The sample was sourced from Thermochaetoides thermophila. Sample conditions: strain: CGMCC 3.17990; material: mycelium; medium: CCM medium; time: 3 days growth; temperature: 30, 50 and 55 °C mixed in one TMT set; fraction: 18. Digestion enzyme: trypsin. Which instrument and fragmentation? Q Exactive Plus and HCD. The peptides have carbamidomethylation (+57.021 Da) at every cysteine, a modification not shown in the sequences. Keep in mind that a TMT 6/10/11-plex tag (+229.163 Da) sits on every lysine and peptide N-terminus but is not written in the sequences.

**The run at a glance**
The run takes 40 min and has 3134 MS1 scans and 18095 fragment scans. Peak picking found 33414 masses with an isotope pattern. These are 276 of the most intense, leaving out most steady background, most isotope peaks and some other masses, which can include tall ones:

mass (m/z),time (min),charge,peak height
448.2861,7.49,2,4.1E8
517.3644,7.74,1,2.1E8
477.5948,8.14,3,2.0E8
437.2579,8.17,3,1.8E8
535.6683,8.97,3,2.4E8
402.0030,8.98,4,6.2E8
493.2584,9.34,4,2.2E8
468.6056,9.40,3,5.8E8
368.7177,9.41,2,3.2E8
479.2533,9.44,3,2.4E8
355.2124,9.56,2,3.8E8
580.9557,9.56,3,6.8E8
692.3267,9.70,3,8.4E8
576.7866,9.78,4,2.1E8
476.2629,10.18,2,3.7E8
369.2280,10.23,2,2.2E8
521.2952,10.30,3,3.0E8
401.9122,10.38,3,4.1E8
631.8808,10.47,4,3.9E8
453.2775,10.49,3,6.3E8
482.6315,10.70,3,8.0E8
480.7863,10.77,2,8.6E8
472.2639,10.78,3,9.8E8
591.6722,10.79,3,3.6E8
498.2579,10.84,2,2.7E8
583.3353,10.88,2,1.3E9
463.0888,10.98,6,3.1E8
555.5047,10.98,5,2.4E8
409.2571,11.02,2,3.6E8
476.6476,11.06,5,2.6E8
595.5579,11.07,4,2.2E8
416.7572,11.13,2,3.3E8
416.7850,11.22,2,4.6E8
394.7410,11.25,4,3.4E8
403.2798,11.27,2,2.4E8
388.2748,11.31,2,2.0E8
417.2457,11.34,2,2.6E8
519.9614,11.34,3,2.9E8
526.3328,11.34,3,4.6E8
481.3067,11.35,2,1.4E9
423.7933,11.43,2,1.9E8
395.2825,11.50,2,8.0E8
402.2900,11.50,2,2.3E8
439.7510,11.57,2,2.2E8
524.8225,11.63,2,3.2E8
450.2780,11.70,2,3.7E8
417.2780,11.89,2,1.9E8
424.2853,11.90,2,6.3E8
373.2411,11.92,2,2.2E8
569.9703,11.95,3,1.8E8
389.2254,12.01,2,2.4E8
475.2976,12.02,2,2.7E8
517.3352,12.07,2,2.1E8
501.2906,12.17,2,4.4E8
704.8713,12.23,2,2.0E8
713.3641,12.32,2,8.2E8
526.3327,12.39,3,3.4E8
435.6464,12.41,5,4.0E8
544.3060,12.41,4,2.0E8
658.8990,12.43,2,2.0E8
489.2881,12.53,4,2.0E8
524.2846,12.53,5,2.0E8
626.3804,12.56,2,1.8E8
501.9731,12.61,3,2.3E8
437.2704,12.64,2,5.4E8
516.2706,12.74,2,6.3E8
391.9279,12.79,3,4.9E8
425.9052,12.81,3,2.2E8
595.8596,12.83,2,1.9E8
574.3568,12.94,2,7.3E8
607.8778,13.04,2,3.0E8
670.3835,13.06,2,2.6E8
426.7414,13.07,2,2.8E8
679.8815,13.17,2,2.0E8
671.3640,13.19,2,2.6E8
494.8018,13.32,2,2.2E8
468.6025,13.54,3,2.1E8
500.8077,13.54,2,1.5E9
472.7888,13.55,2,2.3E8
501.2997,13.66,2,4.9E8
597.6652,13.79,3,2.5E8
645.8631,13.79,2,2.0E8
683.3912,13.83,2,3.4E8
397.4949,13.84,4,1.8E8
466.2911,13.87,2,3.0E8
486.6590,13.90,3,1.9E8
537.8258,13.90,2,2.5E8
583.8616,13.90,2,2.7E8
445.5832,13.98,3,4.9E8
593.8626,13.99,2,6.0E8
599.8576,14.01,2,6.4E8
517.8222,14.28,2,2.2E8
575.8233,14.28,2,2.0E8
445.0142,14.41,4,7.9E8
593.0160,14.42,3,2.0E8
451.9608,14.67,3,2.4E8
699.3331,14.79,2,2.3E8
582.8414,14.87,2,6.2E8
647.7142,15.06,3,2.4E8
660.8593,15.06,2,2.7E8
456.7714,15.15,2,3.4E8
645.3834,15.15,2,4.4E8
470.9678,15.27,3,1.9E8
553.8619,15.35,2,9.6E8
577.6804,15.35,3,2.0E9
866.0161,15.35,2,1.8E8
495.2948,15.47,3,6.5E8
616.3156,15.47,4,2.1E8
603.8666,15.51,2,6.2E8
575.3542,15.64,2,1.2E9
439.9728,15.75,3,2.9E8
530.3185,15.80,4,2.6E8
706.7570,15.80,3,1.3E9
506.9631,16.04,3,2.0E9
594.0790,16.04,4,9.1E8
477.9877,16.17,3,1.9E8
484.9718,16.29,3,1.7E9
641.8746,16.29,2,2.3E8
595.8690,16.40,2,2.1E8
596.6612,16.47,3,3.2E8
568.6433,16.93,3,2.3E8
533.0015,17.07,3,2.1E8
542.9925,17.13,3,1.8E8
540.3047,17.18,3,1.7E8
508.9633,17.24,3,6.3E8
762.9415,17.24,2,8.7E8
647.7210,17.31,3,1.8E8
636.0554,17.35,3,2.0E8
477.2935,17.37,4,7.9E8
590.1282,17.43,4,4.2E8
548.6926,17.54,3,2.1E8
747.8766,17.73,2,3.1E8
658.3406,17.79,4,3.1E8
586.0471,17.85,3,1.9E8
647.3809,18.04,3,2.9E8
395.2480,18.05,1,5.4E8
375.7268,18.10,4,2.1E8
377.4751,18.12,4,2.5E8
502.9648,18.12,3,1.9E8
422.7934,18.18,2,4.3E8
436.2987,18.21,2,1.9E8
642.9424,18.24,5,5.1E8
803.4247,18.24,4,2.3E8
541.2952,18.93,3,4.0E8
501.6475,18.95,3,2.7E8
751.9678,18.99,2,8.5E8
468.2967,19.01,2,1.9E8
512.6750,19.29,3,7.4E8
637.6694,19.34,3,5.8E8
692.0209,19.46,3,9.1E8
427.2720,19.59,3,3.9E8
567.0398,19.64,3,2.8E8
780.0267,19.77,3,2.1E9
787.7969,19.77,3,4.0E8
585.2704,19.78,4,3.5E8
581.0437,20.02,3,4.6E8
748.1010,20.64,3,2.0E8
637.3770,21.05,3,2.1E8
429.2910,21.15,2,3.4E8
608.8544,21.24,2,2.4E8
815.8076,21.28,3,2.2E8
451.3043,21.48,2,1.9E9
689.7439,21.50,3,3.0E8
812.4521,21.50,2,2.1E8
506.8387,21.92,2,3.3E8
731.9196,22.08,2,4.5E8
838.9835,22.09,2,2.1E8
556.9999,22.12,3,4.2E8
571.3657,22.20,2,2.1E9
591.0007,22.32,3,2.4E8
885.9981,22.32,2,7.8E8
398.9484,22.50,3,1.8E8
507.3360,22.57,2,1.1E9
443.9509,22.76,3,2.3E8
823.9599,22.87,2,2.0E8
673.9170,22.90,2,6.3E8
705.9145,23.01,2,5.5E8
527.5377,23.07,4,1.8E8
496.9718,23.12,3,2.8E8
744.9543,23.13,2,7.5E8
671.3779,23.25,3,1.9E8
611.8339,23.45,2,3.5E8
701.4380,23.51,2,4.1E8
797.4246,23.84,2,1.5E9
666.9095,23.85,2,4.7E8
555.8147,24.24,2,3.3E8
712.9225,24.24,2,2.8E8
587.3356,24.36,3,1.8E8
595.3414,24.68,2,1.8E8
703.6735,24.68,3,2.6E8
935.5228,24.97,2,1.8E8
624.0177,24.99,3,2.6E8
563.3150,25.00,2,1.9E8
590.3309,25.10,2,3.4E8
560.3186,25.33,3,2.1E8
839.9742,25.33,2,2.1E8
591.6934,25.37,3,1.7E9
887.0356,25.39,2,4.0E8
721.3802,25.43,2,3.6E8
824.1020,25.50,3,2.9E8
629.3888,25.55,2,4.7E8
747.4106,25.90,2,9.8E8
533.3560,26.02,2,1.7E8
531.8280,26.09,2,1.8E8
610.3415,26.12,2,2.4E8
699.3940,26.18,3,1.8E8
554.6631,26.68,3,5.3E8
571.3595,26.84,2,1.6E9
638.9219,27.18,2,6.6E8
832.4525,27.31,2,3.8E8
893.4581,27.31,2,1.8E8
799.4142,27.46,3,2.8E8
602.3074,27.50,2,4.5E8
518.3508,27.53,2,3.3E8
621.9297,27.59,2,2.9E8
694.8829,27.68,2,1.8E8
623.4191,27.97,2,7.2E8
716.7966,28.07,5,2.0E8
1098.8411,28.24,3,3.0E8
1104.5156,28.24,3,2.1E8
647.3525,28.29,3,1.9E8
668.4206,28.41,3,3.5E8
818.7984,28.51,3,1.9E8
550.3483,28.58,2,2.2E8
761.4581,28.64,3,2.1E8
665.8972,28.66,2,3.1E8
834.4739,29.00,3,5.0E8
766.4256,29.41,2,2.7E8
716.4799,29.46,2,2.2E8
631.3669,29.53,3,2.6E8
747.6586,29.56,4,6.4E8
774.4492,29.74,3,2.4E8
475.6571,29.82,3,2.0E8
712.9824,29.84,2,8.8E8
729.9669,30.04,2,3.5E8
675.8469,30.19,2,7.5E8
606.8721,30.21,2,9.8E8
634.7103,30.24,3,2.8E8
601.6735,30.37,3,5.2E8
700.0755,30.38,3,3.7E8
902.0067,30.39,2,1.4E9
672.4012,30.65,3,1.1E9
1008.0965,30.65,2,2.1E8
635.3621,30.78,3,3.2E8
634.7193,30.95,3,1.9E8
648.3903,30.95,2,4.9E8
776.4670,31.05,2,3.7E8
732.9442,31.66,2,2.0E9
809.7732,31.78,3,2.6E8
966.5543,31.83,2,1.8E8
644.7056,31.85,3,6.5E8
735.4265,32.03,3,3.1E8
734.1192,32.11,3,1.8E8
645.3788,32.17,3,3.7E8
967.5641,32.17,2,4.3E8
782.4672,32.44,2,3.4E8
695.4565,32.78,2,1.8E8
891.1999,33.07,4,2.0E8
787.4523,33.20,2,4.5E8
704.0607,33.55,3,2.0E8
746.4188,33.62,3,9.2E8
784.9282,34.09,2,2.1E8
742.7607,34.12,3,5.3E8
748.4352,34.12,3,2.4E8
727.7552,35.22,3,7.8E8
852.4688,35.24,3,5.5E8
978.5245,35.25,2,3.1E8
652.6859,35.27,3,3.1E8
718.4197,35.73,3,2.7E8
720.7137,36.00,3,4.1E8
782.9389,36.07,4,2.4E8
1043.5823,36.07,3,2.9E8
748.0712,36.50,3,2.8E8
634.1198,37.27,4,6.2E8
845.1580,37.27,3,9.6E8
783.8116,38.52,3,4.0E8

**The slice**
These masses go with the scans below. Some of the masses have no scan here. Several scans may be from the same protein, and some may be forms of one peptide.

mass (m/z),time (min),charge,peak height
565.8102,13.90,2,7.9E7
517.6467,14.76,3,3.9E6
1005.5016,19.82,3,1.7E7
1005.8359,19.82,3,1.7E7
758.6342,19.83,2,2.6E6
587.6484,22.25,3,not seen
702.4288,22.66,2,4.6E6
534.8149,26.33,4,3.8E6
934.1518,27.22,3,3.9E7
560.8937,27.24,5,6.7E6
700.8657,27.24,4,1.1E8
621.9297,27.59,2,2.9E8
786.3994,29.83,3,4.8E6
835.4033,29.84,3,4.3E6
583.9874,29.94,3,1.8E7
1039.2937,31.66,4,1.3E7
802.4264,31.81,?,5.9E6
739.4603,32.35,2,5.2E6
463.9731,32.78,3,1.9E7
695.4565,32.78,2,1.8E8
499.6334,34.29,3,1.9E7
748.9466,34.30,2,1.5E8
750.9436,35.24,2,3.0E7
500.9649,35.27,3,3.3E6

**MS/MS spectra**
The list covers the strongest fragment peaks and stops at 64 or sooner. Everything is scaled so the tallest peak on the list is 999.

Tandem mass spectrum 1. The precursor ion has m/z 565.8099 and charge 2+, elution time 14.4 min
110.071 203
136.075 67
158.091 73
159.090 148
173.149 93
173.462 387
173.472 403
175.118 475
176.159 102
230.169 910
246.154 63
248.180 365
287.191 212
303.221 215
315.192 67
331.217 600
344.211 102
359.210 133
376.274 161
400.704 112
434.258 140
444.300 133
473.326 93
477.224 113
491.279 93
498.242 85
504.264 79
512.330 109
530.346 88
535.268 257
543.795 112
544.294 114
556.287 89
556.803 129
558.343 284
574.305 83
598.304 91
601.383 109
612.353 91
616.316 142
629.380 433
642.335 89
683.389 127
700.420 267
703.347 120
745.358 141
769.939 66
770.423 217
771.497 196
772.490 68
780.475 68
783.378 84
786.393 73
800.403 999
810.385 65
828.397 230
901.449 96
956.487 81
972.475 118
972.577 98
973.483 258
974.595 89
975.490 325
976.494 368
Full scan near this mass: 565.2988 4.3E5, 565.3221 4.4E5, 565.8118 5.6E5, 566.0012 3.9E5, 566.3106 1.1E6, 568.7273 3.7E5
Fragment assignments: y1 at 175.118, y6 at 703.347, y7 at 800.403, y7^2 at 400.704, b1 at 331.217, b4 at 612.353, b5 at 683.389, b6 at 770.423, y1-NH3 at 158.091, y7-NH3 at 783.378, a1 at 303.221, precursor-H2O^2 at 556.803, imm W at 159.090, tag ion at 230.169
Best candidate: TPPSASWR
Match confidence: confident
Lower-ranked matches: -

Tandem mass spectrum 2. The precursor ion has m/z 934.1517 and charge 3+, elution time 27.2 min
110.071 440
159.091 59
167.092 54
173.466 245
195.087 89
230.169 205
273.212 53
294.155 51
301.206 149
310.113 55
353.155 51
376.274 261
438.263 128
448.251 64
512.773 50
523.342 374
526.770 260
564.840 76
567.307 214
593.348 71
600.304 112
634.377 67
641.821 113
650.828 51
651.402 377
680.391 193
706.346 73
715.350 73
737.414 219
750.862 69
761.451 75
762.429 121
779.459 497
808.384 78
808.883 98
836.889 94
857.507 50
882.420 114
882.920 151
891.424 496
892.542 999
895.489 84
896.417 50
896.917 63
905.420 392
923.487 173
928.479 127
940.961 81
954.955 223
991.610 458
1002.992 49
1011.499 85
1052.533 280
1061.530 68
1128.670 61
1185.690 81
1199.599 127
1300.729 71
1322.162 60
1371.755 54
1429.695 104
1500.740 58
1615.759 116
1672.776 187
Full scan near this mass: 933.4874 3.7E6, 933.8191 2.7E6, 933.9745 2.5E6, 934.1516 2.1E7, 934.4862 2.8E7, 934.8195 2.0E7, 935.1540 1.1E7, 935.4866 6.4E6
Fragment assignments: y1 at 376.274, y2 at 523.342, y3 at 651.402, y4 at 779.459, y5 at 892.542, y6 at 991.610, y7 at 1128.670, y7^2 at 564.840, y8 at 1185.690, y8^2 at 593.348, y9 at 1300.729, y10 at 1371.755, b1 at 301.206, b2 at 438.263, b3 at 567.307, b4 at 680.391, b5 at 737.414, b6 at 923.487, b7 at 1052.533, b7^2 at 526.770, b8 at 1199.599, b8^2 at 600.304, b9^2 at 650.828, b10 at 1429.695, b10^2 at 715.350, b11 at 1500.740, b11^2 at 750.862, b12 at 1615.759, b12^2 at 808.384, b13 at 1672.776, b13^2 at 836.889, b14^2 at 905.420, b15^2 at 954.955, b16^2 at 1011.499, y3-NH3 at 634.377, y4-H2O at 761.451, y4-NH3 at 762.429, b9-H2O^2 at 641.821, b10-H2O^2 at 706.346, b14-H2O^2 at 896.417, a1 at 273.212, precursor-NH3^3 at 928.479, GH-CO internal at 167.092, GH internal at 195.087, GHV internal at 294.155, DGH internal at 310.113, imm H at 110.071, imm W at 159.091, tag ion at 230.169, b12^2 13C at 808.883, b14-H2O^2 13C at 896.917
Best candidate: AHELGWEFTEADGHVLQQFK
Match confidence: confident
Lower-ranked matches: -

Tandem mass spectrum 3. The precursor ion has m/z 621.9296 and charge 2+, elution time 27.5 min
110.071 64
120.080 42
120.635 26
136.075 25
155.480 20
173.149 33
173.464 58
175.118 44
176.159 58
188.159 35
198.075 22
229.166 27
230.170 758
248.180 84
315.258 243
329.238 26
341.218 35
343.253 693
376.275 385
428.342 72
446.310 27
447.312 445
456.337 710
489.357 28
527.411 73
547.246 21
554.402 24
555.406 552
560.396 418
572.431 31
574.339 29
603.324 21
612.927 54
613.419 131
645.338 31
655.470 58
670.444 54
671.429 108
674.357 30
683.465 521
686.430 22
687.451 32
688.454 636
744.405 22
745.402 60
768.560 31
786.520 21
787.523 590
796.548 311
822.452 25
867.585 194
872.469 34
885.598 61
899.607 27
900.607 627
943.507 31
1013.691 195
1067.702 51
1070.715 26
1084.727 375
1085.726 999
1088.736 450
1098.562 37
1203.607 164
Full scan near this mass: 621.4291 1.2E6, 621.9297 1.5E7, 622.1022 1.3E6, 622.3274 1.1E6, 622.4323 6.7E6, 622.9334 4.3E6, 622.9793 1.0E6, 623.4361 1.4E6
Fragment assignments: y1 at 376.275, y2 at 447.312, y3 at 560.396, y4 at 688.454, y5 at 787.523, y6 at 900.607, b1 at 343.253, b2 at 456.337, b3 at 555.406, b4 at 683.465, b5 at 796.548, b6 at 867.585, y4-H2O at 670.444, y4-NH3 at 671.429, a1 at 315.258, a2 at 428.342, a3 at 527.411, a4 at 655.470, precursor-H2O^2 at 612.927, precursor-NH3^2 at 613.419, LVQ internal at 341.218, tag ion at 230.170
Best candidate: LLVQLAK
Match confidence: confident
Lower-ranked matches: -

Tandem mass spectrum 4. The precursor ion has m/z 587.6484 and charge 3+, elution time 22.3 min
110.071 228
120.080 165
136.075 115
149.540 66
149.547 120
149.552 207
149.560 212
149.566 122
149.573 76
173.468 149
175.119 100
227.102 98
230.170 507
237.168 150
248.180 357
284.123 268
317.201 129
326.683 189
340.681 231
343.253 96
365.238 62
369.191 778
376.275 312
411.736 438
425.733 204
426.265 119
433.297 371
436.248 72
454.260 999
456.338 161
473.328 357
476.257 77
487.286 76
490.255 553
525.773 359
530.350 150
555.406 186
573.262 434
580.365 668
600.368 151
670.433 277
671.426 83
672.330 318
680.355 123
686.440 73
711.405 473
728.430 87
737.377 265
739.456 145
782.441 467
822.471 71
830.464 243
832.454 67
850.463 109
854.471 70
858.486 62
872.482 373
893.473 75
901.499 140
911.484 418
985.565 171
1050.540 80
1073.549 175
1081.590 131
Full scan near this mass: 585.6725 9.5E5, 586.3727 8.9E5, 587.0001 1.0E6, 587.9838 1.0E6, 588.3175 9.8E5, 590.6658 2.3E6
Fragment assignments: no ion series assigned
Best candidate: unidentified

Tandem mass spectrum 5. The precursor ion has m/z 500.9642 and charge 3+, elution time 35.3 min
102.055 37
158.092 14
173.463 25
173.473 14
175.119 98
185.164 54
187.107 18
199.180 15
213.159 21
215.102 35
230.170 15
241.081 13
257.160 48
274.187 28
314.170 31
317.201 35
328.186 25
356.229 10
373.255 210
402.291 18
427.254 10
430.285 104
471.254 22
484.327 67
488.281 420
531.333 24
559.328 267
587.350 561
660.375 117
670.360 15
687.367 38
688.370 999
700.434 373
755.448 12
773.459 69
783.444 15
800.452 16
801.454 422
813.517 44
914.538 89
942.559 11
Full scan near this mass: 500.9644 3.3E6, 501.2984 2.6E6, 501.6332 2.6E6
Fragment assignments: y1 at 175.119, y2 at 274.187, y3 at 373.255, y4 at 488.281, y5 at 587.350, y6 at 700.434, y7 at 813.517, y8 at 942.559, b1 at 317.201, b2 at 430.285, b3 at 559.328, b4 at 688.370, b5 at 801.454, b6 at 914.538, y1-NH3 at 158.092, y2-NH3 at 257.160, y3-NH3 at 356.229, y4-NH3 at 471.254, b4-H2O at 670.360, b5-H2O at 783.444, a2 at 402.291, a3 at 531.333, a4 at 660.375, a5 at 773.459, LV-CO internal at 185.164, VD-CO internal at 187.107, LV internal at 213.159, VD internal at 215.102, VDV internal at 314.170, LVD internal at 328.186, LVDV internal at 427.254, imm E at 102.055, tag ion at 230.170
Best candidate: SLEEILVDVVR
Match confidence: confident
Lower-ranked matches: -

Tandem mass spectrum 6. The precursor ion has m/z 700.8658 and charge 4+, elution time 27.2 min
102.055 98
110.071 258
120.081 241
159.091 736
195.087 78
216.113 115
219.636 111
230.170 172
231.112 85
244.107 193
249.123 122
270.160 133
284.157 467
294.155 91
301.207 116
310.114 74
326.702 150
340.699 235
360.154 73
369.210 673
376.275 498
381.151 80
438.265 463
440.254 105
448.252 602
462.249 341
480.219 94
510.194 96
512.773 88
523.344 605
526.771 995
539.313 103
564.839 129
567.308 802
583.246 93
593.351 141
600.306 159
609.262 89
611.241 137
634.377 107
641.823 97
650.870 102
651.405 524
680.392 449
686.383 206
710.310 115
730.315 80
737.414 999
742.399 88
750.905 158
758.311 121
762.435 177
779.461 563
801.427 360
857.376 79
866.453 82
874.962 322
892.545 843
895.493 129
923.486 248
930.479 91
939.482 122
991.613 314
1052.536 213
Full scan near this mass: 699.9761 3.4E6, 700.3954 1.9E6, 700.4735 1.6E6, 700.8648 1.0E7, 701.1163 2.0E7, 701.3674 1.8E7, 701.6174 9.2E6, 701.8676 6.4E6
The same neutral mass as scan 2, at another charge and at about the same time. The peaks in common include scan 2's y1, y2, y3, y4, y5, y6, y7^2 and y8^2.
Fragment assignments: y1 at 376.275, y2 at 523.344, y3 at 651.405, y4 at 779.461, y5 at 892.545, y6 at 991.613, y7^2 at 564.839, y8^2 at 593.351, y9^2 at 650.870, y10^2 at 686.383, y11^2 at 750.905, y12^2 at 801.427, y13^2 at 874.962, y14^2 at 939.482, b1 at 301.207, b2 at 438.265, b2^2 at 219.636, b3 at 567.308, b3^2 at 284.157, b4 at 680.392, b4^2 at 340.699, b5 at 737.414, b5^2 at 369.210, b6 at 923.486, b6^2 at 462.249, b7 at 1052.536, b7^2 at 526.771, b8^2 at 600.306, y3-NH3 at 634.377, y4-NH3 at 762.435, y13-NH3^2 at 866.453, y14-H2O^2 at 930.479, b9-H2O^2 at 641.823, a3 at 539.313, a6 at 895.493, GH internal at 195.087, GW-CO internal at 216.113, FT-H2O internal at 231.112, GW internal at 244.107, FT internal at 249.123, GHV internal at 294.155, DGH internal at 310.114, ADGH internal at 381.151, imm E at 102.055, imm H at 110.071, imm F at 120.081, imm W at 159.091, tag ion at 230.170
Best candidate: AHELGWEFTEADGHVLQQFK
Match confidence: confident
Lower-ranked matches: -

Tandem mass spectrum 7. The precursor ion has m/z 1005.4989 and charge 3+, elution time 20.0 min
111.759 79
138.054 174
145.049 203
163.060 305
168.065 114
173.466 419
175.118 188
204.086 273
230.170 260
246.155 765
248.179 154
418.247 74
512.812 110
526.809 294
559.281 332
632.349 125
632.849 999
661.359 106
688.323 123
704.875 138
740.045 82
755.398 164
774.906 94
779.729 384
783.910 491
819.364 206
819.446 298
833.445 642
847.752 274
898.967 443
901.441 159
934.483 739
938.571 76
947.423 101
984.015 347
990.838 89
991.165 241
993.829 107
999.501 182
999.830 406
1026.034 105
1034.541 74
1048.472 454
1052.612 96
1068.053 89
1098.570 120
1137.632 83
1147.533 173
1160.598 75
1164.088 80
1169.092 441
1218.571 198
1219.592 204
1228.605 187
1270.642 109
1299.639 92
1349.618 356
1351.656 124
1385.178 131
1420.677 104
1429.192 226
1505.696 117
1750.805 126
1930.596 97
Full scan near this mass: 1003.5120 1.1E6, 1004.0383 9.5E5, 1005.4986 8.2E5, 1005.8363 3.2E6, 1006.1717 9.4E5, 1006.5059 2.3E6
Fragment assignments: y1 at 175.118, y2 at 246.155, y5 at 559.281, y6 at 688.323, y7 at 819.364, y8 at 947.423, y9 at 1048.472, y10 at 1147.533, y11 at 1218.571, y12 at 1349.618, y14 at 1505.696, y17 at 1750.805, b2 at 418.247, b4 at 938.571, b5 at 1052.612, b5^2 at 526.809, b7^2 at 632.849, b8^2 at 661.359, b9^2 at 704.875, b10^2 at 755.398, b11^2 at 783.910, b12^2 at 833.445, b13^2 at 898.967, b14^2 at 934.483, b15^2 at 984.015, b16^2 at 1034.541, b17^2 at 1098.570, b18^2 at 1164.088, b19^2 at 1228.605, b22^2 at 1385.178, b11-H2O^2 at 774.906, b16-NH3^2 at 1026.034, precursor-H2O^3 at 999.501, precursor-NH3^3 at 999.830, tag ion at 230.170
Best candidate: STYKNPDGSTGVMAVTQMEPTDAR
Match confidence: confident
Lower-ranked matches: -

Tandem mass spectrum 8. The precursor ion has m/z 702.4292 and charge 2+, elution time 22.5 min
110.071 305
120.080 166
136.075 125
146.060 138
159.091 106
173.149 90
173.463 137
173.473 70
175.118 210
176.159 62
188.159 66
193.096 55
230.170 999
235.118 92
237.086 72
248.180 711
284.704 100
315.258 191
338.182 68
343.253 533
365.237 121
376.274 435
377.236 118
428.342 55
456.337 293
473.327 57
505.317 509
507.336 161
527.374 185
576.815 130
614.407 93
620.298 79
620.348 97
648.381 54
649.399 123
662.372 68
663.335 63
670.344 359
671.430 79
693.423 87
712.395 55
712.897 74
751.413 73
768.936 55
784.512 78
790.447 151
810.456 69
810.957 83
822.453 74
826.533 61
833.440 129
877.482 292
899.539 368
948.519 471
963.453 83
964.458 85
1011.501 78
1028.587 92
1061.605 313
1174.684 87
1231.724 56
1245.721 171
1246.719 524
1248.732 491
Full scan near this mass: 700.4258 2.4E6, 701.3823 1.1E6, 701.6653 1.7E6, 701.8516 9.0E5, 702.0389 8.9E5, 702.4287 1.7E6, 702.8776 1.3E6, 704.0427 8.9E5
Fragment assignments: y1 at 376.274, y2 at 505.317, y3 at 620.348, y5 at 790.447, y6 at 877.482, y7 at 948.519, y8 at 1061.605, b1 at 343.253, b2 at 456.337, b3 at 527.374, b4 at 614.407, b5 at 671.430, b6 at 784.512, b7 at 899.539, b8 at 1028.587, a1 at 315.258, a2 at 428.342, precursor-H2O^2 at 693.423, tag ion at 230.170
Best candidate: LIASGLDEK
Match confidence: confident
Lower-ranked matches: -

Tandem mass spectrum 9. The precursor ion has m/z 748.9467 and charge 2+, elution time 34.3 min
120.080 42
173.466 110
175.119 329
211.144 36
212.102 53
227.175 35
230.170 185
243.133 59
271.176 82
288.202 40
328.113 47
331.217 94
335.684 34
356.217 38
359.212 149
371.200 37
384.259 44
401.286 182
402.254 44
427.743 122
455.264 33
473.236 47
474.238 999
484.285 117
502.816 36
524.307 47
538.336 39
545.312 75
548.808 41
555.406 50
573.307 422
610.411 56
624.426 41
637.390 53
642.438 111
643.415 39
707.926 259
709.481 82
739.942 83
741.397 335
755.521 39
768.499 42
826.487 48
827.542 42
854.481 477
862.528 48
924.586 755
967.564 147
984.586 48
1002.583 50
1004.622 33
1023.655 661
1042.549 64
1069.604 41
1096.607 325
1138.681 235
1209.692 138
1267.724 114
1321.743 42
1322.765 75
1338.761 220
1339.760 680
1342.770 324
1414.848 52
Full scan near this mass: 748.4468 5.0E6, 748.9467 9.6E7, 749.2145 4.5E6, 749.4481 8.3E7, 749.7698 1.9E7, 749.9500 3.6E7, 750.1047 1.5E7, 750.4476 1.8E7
Fragment assignments: y1 at 175.119, y2 at 288.202, y3 at 401.286, y5 at 643.415, y8 at 924.586, y9 at 1023.655, y10 at 1138.681, b1 at 359.212, b2 at 474.238, b3 at 573.307, b5 at 741.397, b6 at 854.481, b7 at 967.564, b8 at 1096.607, b9 at 1209.692, b10 at 1322.765, y2-NH3 at 271.176, y3-NH3 at 384.259, a1 at 331.217, a3 at 545.312, a6 at 826.487, precursor-H2O^2 at 739.942, IL internal at 227.175, LE internal at 243.133, ILE internal at 356.217, PAILE internal at 524.307, PAILEL internal at 637.390, tag ion at 230.170
Best candidate: EDVPAILELIR
Match confidence: confident
Lower-ranked matches: -

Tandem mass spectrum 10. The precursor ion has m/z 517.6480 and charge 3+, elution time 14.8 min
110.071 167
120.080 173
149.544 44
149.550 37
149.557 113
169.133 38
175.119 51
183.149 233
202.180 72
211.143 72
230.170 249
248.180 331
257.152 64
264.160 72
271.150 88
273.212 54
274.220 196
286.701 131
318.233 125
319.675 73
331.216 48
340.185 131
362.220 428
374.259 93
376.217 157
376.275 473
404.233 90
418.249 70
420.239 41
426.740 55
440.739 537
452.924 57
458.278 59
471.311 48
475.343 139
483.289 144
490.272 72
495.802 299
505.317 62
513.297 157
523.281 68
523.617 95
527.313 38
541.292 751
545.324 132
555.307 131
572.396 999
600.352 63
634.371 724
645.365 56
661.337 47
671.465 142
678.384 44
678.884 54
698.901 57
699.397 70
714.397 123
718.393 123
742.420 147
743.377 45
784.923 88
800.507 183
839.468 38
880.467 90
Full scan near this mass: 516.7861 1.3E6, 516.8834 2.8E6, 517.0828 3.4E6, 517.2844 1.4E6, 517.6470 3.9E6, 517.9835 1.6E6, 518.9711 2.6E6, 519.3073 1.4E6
Fragment assignments: y1 at 376.275, y2 at 475.343, y3 at 572.396, y3^2 at 286.701, y4 at 671.465, y5 at 800.507, b2 at 404.233, b3 at 541.292, b3^2 at 271.150, b4^2 at 319.675, b5^2 at 376.217, b6 at 880.467, b6^2 at 440.739, b7^2 at 490.272, b3-H2O at 523.281, a3 at 513.297, PI-CO internal at 183.149, PI internal at 211.143, PIE internal at 340.185, imm H at 110.071, tag ion at 230.170
Best candidate: SSHPIEVPVK
Match confidence: confident
Lower-ranked matches: -

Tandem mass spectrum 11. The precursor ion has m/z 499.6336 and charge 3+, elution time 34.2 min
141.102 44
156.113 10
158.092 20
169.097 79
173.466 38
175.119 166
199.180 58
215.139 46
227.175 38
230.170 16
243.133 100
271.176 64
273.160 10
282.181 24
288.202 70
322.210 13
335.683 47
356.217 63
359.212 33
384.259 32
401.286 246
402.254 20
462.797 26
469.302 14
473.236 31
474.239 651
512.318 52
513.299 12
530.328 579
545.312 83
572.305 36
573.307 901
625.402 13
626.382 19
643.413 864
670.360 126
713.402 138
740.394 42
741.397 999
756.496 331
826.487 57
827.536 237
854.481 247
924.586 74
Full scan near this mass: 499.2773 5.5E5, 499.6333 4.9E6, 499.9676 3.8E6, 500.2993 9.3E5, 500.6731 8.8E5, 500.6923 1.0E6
Same neutral mass as scan 9, at another charge and at about the same time. Shared peaks include that scan's b3, b5, b6, y1, y2, y3, y5 and y8.
Fragment assignments: y1 at 175.119, y2 at 288.202, y3 at 401.286, y4 at 530.328, y5 at 643.413, y5^2 at 322.210, y6 at 756.496, y7 at 827.536, y8 at 924.586, y8^2 at 462.797, b1 at 359.212, b2 at 474.239, b3 at 573.307, b4 at 670.360, b5 at 741.397, b6 at 854.481, y1-NH3 at 158.092, y2-NH3 at 271.176, y3-NH3 at 384.259, y4-H2O at 512.318, y4-NH3 at 513.299, y5-H2O at 625.402, y5-NH3 at 626.382, a3 at 545.312, a5 at 713.402, a6 at 826.487, PA-CO internal at 141.102, PA internal at 169.097, IL-CO internal at 199.180, LE-CO internal at 215.139, IL internal at 227.175, LE internal at 243.133, PAI internal at 282.181, ILE internal at 356.217, ILEL internal at 469.302, tag ion at 230.170
Best candidate: EDVPAILELIR
Match confidence: confident
Lower-ranked matches: -

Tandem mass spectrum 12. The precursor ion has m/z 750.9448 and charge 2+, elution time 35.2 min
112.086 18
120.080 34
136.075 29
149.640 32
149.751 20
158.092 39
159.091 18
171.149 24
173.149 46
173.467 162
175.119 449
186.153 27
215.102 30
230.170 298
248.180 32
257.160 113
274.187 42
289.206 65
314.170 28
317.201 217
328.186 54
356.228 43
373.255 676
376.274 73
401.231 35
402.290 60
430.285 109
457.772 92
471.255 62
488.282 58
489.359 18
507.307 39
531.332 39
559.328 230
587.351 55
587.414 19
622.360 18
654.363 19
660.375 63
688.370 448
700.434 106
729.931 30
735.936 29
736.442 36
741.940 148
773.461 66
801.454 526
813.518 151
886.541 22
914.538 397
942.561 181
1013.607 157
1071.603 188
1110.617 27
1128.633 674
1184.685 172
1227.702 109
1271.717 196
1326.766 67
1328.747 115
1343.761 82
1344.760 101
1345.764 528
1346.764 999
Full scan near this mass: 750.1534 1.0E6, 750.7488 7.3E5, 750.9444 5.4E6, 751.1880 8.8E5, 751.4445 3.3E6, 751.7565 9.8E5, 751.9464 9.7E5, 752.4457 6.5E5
The same neutral mass as scan 5, in a different charge state and at about the same time. Shared peaks include scan 5's y1, y2, y3, y4, y5, y6, y7 and y8.
Fragment assignments: y1 at 175.119, y2 at 274.187, y3 at 373.255, y4 at 488.282, y5 at 587.351, y6 at 700.434, y7 at 813.518, y8 at 942.561, y9 at 1071.603, y10 at 1184.685, b1 at 317.201, b2 at 430.285, b3 at 559.328, b4 at 688.370, b5 at 801.454, b6 at 914.538, b7 at 1013.607, b8 at 1128.633, b9 at 1227.702, b10 at 1326.766, y1-NH3 at 158.092, y2-NH3 at 257.160, y3-NH3 at 356.228, y4-NH3 at 471.255, b8-H2O at 1110.617, a1 at 289.206, a2 at 402.290, a3 at 531.332, a4 at 660.375, a5 at 773.461, a6 at 886.541, precursor-H2O^2 at 741.940, VD internal at 215.102, VDV internal at 314.170, LVD internal at 328.186, imm R-NH3 at 112.086, tag ion at 230.170
Best candidate: SLEEILVDVVR
Match confidence: confident
Lower-ranked matches: -

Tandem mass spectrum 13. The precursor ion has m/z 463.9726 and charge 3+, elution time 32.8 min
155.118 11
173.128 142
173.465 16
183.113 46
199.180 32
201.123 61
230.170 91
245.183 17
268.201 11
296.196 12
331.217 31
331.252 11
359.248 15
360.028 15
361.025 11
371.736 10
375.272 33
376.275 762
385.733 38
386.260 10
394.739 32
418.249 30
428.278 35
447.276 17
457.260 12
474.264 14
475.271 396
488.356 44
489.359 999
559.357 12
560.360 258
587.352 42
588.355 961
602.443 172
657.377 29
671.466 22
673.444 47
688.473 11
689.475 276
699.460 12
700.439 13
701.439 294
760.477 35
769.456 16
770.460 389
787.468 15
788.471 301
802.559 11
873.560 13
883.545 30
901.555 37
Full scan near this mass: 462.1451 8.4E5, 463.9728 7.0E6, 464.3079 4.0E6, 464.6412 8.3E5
Fragment assignments: y1 at 376.275, y2 at 489.359, y2^2 at 245.183, y3 at 602.443, y4 at 689.475, y5 at 802.559, b1 at 331.217, b2 at 418.249, b3 at 475.271, b4 at 588.355, b5 at 701.439, b6 at 788.471, b7 at 901.555, y1-NH3 at 359.248, y4-H2O at 671.466, b3-H2O at 457.260, b6-H2O at 770.460, b7-H2O at 883.545, a3 at 447.276, a4 at 560.360, a5 at 673.444, a6 at 760.477, a7 at 873.560, LS-CO internal at 173.128, LS-H2O internal at 183.113, LS internal at 201.123, tag ion at 230.170
Best candidate: TSGLLSLLK
Match confidence: confident
Lower-ranked matches: -

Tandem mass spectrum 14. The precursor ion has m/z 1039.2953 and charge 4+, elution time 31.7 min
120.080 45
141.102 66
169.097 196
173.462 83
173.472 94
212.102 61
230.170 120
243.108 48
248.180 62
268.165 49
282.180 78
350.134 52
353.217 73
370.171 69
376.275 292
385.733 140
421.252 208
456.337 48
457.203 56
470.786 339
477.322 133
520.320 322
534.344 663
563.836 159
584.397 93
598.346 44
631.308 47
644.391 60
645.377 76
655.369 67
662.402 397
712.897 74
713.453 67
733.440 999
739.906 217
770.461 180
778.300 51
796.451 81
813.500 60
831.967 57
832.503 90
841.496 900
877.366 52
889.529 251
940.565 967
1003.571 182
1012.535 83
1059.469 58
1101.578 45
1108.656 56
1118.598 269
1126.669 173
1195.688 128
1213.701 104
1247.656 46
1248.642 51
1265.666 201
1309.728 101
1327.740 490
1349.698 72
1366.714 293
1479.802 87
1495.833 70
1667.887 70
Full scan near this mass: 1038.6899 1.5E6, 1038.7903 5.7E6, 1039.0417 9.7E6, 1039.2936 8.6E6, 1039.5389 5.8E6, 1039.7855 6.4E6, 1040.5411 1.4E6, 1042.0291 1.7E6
Fragment assignments: y1 at 376.275, y2 at 477.322, y3 at 534.344, y4 at 662.402, y5 at 733.440, y6 at 832.503, y7 at 889.529, y8 at 1003.571, y9 at 1118.598, y10 at 1265.666, y11 at 1366.714, y12 at 1479.802, y14 at 1667.887, b2 at 456.337, b3 at 584.397, b5 at 770.461, b6 at 841.496, b7 at 940.565, b9 at 1126.669, b10 at 1213.701, b11 at 1327.740, b13 at 1495.833, y4-H2O at 644.391, y4-NH3 at 645.377, y9-NH3 at 1101.578, y10-H2O at 1247.656, y10-NH3 at 1248.642, y11-NH3 at 1349.698, b9-H2O at 1108.656, b10-H2O at 1195.688, b11-H2O at 1309.728, a6 at 813.500, PA-CO internal at 141.102, PA internal at 169.097, NP internal at 212.102, NQ internal at 243.108, PAI internal at 282.180, AYD internal at 350.134, PAIA internal at 353.217, SNPA internal at 370.171, DNQV internal at 457.203, PAIAYD internal at 631.308, imm F at 120.080, tag ion at 230.170
Best candidate: LLQEGAVVSSNPAIAYDADNQVSTLTFDNGVAQGTK via the M+2 peak
Match confidence: fairly confident
Lower-ranked matches: -

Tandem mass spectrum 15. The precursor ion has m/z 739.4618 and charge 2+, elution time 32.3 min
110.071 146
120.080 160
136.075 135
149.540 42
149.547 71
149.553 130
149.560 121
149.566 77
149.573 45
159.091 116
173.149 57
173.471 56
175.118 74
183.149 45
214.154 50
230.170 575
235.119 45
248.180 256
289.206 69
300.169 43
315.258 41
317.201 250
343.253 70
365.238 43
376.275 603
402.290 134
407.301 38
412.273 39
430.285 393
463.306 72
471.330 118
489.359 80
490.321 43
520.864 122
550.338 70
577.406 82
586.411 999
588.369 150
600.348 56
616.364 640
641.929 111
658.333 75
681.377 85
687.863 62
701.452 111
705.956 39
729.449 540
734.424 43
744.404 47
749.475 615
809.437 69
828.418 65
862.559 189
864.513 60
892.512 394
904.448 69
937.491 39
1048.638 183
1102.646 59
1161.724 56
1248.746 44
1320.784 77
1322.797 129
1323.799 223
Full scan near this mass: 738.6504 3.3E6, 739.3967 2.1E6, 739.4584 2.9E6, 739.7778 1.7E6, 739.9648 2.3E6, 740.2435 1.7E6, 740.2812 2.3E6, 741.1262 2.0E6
Fragment assignments: y1 at 376.275, y2 at 489.359, y3 at 586.411, y4 at 749.475, y5 at 862.559, y6 at 1048.638, y7 at 1161.724, b1 at 317.201, b2 at 430.285, b3 at 616.364, b4 at 729.449, b5 at 892.512, b7 at 1102.646, b2-H2O at 412.273, a1 at 289.206, a2 at 402.290, a3 at 588.369, a4 at 701.452, a5 at 864.513, LW internal at 300.169, imm Y at 136.075, imm W at 159.091, tag ion at 230.170
Best candidate: SLWIYPIK
Match confidence: confident
Lower-ranked matches: -

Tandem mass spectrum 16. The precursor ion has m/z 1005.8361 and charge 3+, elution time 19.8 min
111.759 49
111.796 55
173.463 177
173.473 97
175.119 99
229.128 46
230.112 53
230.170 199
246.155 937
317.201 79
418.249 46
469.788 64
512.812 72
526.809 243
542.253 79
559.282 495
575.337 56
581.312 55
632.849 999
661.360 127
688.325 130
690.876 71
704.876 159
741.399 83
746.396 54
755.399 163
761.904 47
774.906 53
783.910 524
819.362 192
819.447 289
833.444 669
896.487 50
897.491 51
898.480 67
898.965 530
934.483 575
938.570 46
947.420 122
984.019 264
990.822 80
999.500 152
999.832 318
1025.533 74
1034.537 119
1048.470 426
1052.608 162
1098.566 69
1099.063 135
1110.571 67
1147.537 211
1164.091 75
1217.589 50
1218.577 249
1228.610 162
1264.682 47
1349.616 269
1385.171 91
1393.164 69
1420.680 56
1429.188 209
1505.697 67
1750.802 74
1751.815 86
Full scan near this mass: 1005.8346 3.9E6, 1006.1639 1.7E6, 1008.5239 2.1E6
Fragment assignments: y1 at 175.119, y2 at 246.155, y5 at 559.282, y6 at 688.325, y7 at 819.362, y8 at 947.420, y9 at 1048.470, y10 at 1147.537, y11 at 1218.577, y12 at 1349.616, y14 at 1505.697, y17 at 1750.802, y21^2 at 1217.589, b1 at 317.201, b2 at 418.249, b3 at 581.312, b4 at 938.570, b4^2 at 469.788, b5 at 1052.608, b5^2 at 526.809, b6^2 at 575.337, b7 at 1264.682, b7^2 at 632.849, b8^2 at 661.360, b9^2 at 704.876, b10^2 at 755.399, b11^2 at 783.910, b12^2 at 833.444, b13^2 at 898.965, b14^2 at 934.483, b15^2 at 984.019, b16^2 at 1034.537, b17^2 at 1098.566, b18^2 at 1164.091, b19^2 at 1228.610, b22^2 at 1385.171, b23^2 at 1420.680, y2-NH3 at 229.128, y5-NH3 at 542.253, b10-H2O^2 at 746.396, b11-H2O^2 at 774.906, b16-H2O^2 at 1025.533, precursor-H2O^3 at 999.500, precursor-NH3^3 at 999.832, TQ internal at 230.112, tag ion at 230.170, b17^2 13C at 1099.063, y17 13C at 1751.815
Best candidate: STYKNPDGSTGVMAVTQMEPTDAR via the M+1 peak
Match confidence: confident
Lower-ranked matches: -

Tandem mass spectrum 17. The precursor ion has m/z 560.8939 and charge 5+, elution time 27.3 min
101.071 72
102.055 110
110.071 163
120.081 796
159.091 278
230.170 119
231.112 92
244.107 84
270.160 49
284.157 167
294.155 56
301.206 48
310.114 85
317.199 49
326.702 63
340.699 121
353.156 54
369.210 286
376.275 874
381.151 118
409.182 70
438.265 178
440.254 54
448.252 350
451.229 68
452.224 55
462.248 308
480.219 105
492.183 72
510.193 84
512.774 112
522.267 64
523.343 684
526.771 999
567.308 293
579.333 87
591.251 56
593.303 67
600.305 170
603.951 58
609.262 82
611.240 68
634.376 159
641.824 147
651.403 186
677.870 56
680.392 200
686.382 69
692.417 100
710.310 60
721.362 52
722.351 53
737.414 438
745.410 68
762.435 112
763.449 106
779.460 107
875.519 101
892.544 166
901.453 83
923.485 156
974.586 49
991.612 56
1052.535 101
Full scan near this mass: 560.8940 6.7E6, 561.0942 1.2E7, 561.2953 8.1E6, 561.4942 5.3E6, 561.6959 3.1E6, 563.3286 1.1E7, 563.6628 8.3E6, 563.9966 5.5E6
Same neutral mass as scan 2, at another charge and at about the same time. Shared peaks include that scan's b7^2, b8^2, y1, y2, y3, y4, y5 and y6.
Fragment assignments: y1 at 376.275, y2 at 523.343, y3 at 651.403, y4 at 779.460, y5 at 892.544, y6 at 991.612, y10^2 at 686.382, b1 at 301.206, b2 at 438.265, b3 at 567.308, b3^2 at 284.157, b4 at 680.392, b4^2 at 340.699, b5 at 737.414, b5^2 at 369.210, b6 at 923.485, b6^2 at 462.248, b7 at 1052.535, b7^2 at 526.771, b8^2 at 600.305, b14^3 at 603.951, y3-NH3 at 634.376, y4-NH3 at 762.435, y5-NH3 at 875.519, y6-NH3 at 974.586, y10-NH3^2 at 677.870, b9-H2O^2 at 641.824, GW internal at 244.107, GHV internal at 294.155, DGH internal at 310.114, ADGH internal at 381.151, DGHV internal at 409.182, imm Q at 101.071, imm E at 102.055, imm H at 110.071, imm F at 120.081, imm W at 159.091, tag ion at 230.170
Best candidate: AHELGWEFTEADGHVLQQFK
Match confidence: confident
Lower-ranked matches: -

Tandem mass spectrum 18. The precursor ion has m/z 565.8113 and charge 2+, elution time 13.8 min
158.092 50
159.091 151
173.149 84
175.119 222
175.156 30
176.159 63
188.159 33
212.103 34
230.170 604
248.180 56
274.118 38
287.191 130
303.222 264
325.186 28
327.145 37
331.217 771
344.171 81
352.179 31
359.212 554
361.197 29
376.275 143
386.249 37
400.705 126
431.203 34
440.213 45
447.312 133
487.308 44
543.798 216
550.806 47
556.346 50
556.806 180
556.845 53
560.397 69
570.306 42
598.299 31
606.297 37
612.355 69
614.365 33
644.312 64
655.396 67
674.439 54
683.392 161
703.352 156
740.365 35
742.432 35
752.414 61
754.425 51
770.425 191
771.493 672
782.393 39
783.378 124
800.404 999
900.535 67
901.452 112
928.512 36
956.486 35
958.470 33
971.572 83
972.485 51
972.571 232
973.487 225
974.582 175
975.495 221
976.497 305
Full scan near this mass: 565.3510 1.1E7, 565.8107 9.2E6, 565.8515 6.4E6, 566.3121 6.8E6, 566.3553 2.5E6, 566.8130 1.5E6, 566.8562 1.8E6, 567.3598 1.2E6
The same precursor as scan 1. Recurring here: that scan's b1, b4, b5, b6, y1, y6, y7 and y7^2.
Fragment assignments: y1 at 175.119, y2 at 361.197, y5 at 606.297, y6 at 703.352, y6^2 at 352.179, y7 at 800.404, y7^2 at 400.705, b1 at 331.217, b4 at 612.355, b5 at 683.392, b6 at 770.425, y1-NH3 at 158.092, y2-NH3 at 344.171, y3-NH3 at 431.203, y7-H2O at 782.393, y7-NH3 at 783.378, b6-H2O at 752.414, a1 at 303.222, a5 at 655.396, a6 at 742.432, precursor-H2O^2 at 556.806, SW internal at 274.118, PPSAS internal at 440.213, imm W at 159.091, tag ion at 230.170
Best candidate: TPPSASWR
Match confidence: confident
Lower-ranked matches: -

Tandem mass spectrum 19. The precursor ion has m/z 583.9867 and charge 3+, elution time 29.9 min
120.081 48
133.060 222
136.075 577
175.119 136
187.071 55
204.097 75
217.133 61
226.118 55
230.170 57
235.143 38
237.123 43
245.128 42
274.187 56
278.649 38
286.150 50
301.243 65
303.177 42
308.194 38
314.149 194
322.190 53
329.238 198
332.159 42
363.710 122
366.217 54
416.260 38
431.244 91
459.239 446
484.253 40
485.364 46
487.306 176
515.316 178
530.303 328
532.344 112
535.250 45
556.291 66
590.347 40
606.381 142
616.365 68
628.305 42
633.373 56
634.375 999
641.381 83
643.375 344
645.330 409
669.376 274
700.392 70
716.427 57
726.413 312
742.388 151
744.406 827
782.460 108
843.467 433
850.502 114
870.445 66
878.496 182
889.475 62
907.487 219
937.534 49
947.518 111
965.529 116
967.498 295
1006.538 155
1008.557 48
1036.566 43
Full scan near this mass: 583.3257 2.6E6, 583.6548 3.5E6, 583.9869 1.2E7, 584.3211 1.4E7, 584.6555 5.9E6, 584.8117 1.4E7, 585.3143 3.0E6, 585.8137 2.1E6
Fragment assignments: y1 at 175.119, y2 at 303.177, y3 at 416.260, y4 at 530.303, y5 at 645.330, y6 at 744.406, y7 at 843.467, b1 at 329.238, b2 at 515.316, b3 at 643.375, b5 at 907.487, y2-NH3 at 286.150, y5-NH3 at 628.305, b4-H2O at 726.413, b5-H2O at 889.475, a1 at 301.243, imm Y at 136.075, tag ion at 230.170
Best candidate: VWQTYVVDNLQR
Match confidence: confident
Lower-ranked matches: -

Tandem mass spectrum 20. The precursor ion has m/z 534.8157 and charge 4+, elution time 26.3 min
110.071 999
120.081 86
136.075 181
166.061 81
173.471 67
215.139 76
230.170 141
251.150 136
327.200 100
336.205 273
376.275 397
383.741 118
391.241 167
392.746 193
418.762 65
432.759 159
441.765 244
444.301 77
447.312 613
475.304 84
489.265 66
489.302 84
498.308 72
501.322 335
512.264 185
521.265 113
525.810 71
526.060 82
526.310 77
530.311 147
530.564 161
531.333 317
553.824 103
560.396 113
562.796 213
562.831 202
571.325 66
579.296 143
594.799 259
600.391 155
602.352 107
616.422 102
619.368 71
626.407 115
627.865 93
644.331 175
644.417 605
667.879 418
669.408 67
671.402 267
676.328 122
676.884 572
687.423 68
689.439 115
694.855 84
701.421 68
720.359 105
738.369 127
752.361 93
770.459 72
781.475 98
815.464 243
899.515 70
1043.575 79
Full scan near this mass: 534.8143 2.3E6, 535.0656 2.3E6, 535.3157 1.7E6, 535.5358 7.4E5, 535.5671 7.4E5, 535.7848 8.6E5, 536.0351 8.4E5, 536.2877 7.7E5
Fragment assignments: y1 at 376.275, y2 at 447.312, y4 at 671.402, y4^2 at 336.205, y5^2 at 392.746, y6 at 899.515, y8^2 at 571.325, y9^2 at 627.865, b2 at 444.301, b3 at 531.333, b4 at 644.417, b5 at 781.475, b5^2 at 391.241, b6^2 at 441.765, b7^2 at 498.308, b8^2 at 562.831, b9^2 at 619.368, b10^2 at 676.884, y4-H2O^2 at 327.200, y5-H2O^2 at 383.741, b4-H2O at 626.407, b6-H2O^2 at 432.759, b7-H2O^2 at 489.302, b8-H2O^2 at 553.824, b10-H2O^2 at 667.879, a4 at 616.422, precursor-H2O^4 at 530.311, precursor-NH3^4 at 530.564, TL internal at 215.139, LH internal at 251.150, imm H at 110.071, tag ion at 230.170
Best candidate: TISLHTLEIDIHSAK
Match confidence: confident
Lower-ranked matches: -

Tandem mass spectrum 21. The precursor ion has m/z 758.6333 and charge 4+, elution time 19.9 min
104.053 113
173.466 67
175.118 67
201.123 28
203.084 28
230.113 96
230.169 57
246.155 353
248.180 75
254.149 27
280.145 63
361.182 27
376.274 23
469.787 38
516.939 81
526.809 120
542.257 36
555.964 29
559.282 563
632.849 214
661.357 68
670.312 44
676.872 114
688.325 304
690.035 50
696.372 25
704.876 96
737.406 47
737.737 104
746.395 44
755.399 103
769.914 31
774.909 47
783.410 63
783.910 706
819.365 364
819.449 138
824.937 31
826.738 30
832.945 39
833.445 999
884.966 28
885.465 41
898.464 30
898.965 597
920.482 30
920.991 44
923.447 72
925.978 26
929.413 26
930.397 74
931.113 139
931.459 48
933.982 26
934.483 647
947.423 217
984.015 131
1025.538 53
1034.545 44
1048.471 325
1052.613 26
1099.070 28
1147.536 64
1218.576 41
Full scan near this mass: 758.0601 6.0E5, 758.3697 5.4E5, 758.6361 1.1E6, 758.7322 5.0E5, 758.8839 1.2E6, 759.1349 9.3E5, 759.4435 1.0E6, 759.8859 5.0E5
Fragment assignments: y1 at 175.118, y2 at 246.155, y3 at 361.182, y5 at 559.282, y5^2 at 280.145, y6 at 688.325, y7 at 819.365, y8 at 947.423, y9 at 1048.471, y10 at 1147.536, y11 at 1218.576, b4^2 at 469.787, b5 at 1052.613, b5^2 at 526.809, b7^2 at 632.849, b8^2 at 661.357, b9^2 at 704.876, b10^2 at 755.399, b11^2 at 783.910, b12^2 at 833.445, y5-NH3 at 542.257, y6-H2O at 670.312, y8-H2O at 929.413, y8-NH3 at 930.397, b10-H2O^2 at 746.395, b11-H2O^2 at 774.909, b12-NH3^2 at 824.937, VT internal at 201.123, TQ internal at 230.113, imm M at 104.053, tag ion at 230.169
Best candidate: STYKNPDGSTGVM(ox)AVTQMEPTDAR via the M+1 peak
Match confidence: fairly confident
Lower-ranked matches: -

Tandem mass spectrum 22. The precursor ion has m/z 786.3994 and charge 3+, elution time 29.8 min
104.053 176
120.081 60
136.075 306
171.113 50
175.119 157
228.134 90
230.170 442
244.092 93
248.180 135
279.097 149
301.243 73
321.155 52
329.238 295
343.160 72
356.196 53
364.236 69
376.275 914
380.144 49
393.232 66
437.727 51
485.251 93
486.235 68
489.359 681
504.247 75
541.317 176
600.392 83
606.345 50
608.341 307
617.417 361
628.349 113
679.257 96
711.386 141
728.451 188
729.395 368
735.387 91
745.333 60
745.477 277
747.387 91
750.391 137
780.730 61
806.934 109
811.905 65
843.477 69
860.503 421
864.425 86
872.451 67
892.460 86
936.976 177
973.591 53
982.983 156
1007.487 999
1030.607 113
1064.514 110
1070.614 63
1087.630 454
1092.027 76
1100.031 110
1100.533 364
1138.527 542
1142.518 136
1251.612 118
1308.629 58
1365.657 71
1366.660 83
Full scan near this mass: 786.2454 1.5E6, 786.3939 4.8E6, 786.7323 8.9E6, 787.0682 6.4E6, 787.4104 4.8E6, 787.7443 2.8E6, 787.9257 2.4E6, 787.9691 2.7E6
Fragment assignments: y1 at 175.119, y3 at 485.251, y5 at 745.333, y7^2 at 608.341, y9^2 at 747.387, y10^2 at 811.905, y14^2 at 982.983, b1 at 393.232, b4 at 606.345, b5 at 735.387, b6 at 864.425, b8 at 1142.518, b9^2 at 750.391, b10^2 at 806.934, b11^2 at 872.451, b12^2 at 936.976, y2-NH3 at 321.155, precursor-NH3^3 at 780.730, GGVE internal at 343.160, imm M at 104.053, imm F at 120.081, imm Y at 136.075, tag ion at 230.170
Best candidate: YGGVEEYDKIMEFYR
Match confidence: confident
Lower-ranked matches: -

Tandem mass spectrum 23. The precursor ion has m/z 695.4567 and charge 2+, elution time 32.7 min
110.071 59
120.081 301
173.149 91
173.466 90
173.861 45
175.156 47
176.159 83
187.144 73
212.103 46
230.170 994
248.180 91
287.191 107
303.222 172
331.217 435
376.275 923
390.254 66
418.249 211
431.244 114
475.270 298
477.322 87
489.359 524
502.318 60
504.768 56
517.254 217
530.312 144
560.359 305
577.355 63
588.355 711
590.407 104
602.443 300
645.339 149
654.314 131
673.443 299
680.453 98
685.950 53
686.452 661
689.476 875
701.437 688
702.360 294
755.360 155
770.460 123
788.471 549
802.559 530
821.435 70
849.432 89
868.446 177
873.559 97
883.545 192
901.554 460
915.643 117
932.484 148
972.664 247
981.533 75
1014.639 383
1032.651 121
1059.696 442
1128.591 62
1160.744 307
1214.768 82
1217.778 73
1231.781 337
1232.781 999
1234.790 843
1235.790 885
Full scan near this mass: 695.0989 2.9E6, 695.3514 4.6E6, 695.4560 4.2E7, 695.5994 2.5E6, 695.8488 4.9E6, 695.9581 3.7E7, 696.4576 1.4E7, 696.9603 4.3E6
Same neutral mass as scan 13, in a different charge state and at about the same time. Shared peaks include scan 13's b5, b6, b7, y1, y2, y3, y4 and y5.
Fragment assignments: y1 at 376.275, y2 at 489.359, y3 at 602.443, y4 at 689.476, y5 at 802.559, y6 at 915.643, y7 at 972.664, y8 at 1059.696, b1 at 331.217, b2 at 418.249, b3 at 475.270, b4 at 588.355, b5 at 701.437, b6 at 788.471, b7 at 901.554, b8 at 1014.639, b6-H2O at 770.460, b7-H2O at 883.545, a1 at 303.222, a2 at 390.254, a4 at 560.359, a5 at 673.443, a7 at 873.559, precursor-H2O^2 at 686.452, tag ion at 230.170
Best candidate: TSGLLSLLK
Match confidence: confident
Lower-ranked matches: -

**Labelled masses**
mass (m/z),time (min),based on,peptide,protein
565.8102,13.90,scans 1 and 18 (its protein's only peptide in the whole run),TPPSASWR,Pre-mRNA splicing factor (Srp1)-like protein (G0S9B7) (rests on one peptide)
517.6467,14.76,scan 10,SSHPIEVPVK,Aminopeptidase (G0SGR7)
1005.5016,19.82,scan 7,STYKNPDGSTGVMAVTQMEPTDAR,Aminopeptidase (G0SGR7)
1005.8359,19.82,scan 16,STYKNPDGSTGVMAVTQMEPTDAR via the M+1 peak,Aminopeptidase (G0SGR7)
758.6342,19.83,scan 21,STYKNPDGSTGVM(ox)AVTQMEPTDAR via the M+1 peak,Aminopeptidase (G0SGR7)
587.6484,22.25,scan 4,unlabelled,-
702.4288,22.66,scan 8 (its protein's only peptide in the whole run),LIASGLDEK,Uncharacterized protein (G0RZI0) (rests on one peptide)
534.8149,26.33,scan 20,TISLHTLEIDIHSAK,Aminopeptidase (G0SGR7)
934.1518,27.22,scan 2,AHELGWEFTEADGHVLQQFK,Aminopeptidase (G0SGR7)
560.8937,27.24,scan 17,AHELGWEFTEADGHVLQQFK,Aminopeptidase (G0SGR7)
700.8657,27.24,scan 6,AHELGWEFTEADGHVLQQFK,Aminopeptidase (G0SGR7)
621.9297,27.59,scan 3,LLVQLAK,N-acetyltransferase-like protein (G0SG30)
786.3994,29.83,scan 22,YGGVEEYDKIMEFYR,Aminopeptidase (G0SGR7)
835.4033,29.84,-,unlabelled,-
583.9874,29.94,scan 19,VWQTYVVDNLQR,Aminopeptidase (G0SGR7)
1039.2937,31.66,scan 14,LLQEGAVVSSNPAIAYDADNQVSTLTFDNGVAQGTK via the M+2 peak,Aminopeptidase (G0SGR7)
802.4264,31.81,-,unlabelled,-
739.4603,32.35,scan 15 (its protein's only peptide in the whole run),SLWIYPIK,Putative molybdenum ion binding protein (G0S5H8) (rests on one peptide)
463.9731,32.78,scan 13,TSGLLSLLK,Aminopeptidase (G0SGR7)
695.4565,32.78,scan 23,TSGLLSLLK,Aminopeptidase (G0SGR7)
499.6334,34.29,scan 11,EDVPAILELIR,N-acetyltransferase-like protein (G0SG30)
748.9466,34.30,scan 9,EDVPAILELIR,N-acetyltransferase-like protein (G0SG30)
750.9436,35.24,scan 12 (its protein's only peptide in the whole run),SLEEILVDVVR,ADP-ribosylhydrolase ARH3 (G0SG22) (rests on one peptide)
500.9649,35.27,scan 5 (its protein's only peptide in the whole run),SLEEILVDVVR,ADP-ribosylhydrolase ARH3 (G0SG22) (rests on one peptide)

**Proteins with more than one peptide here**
- Scans 2, 6, 7, 10, 13, 14, 16, 17, 19, 20, 21, 22 and 23: 8 peptides of Aminopeptidase (CTHT_0067310, G0SGR7, Chaetomium thermophilum). These scans cover residues 60-110, 131-154, 367-378, 387-396, 599-607, 655-674 and 723-737 of its 885 residues.
- Scans 3, 9 and 11: 2 peptides of N-acetyltransferase-like protein (CTHT_0064840, G0SG30, Chaetomium thermophilum). These scans cover residues 13-23 and 125-131 of its 185 residues.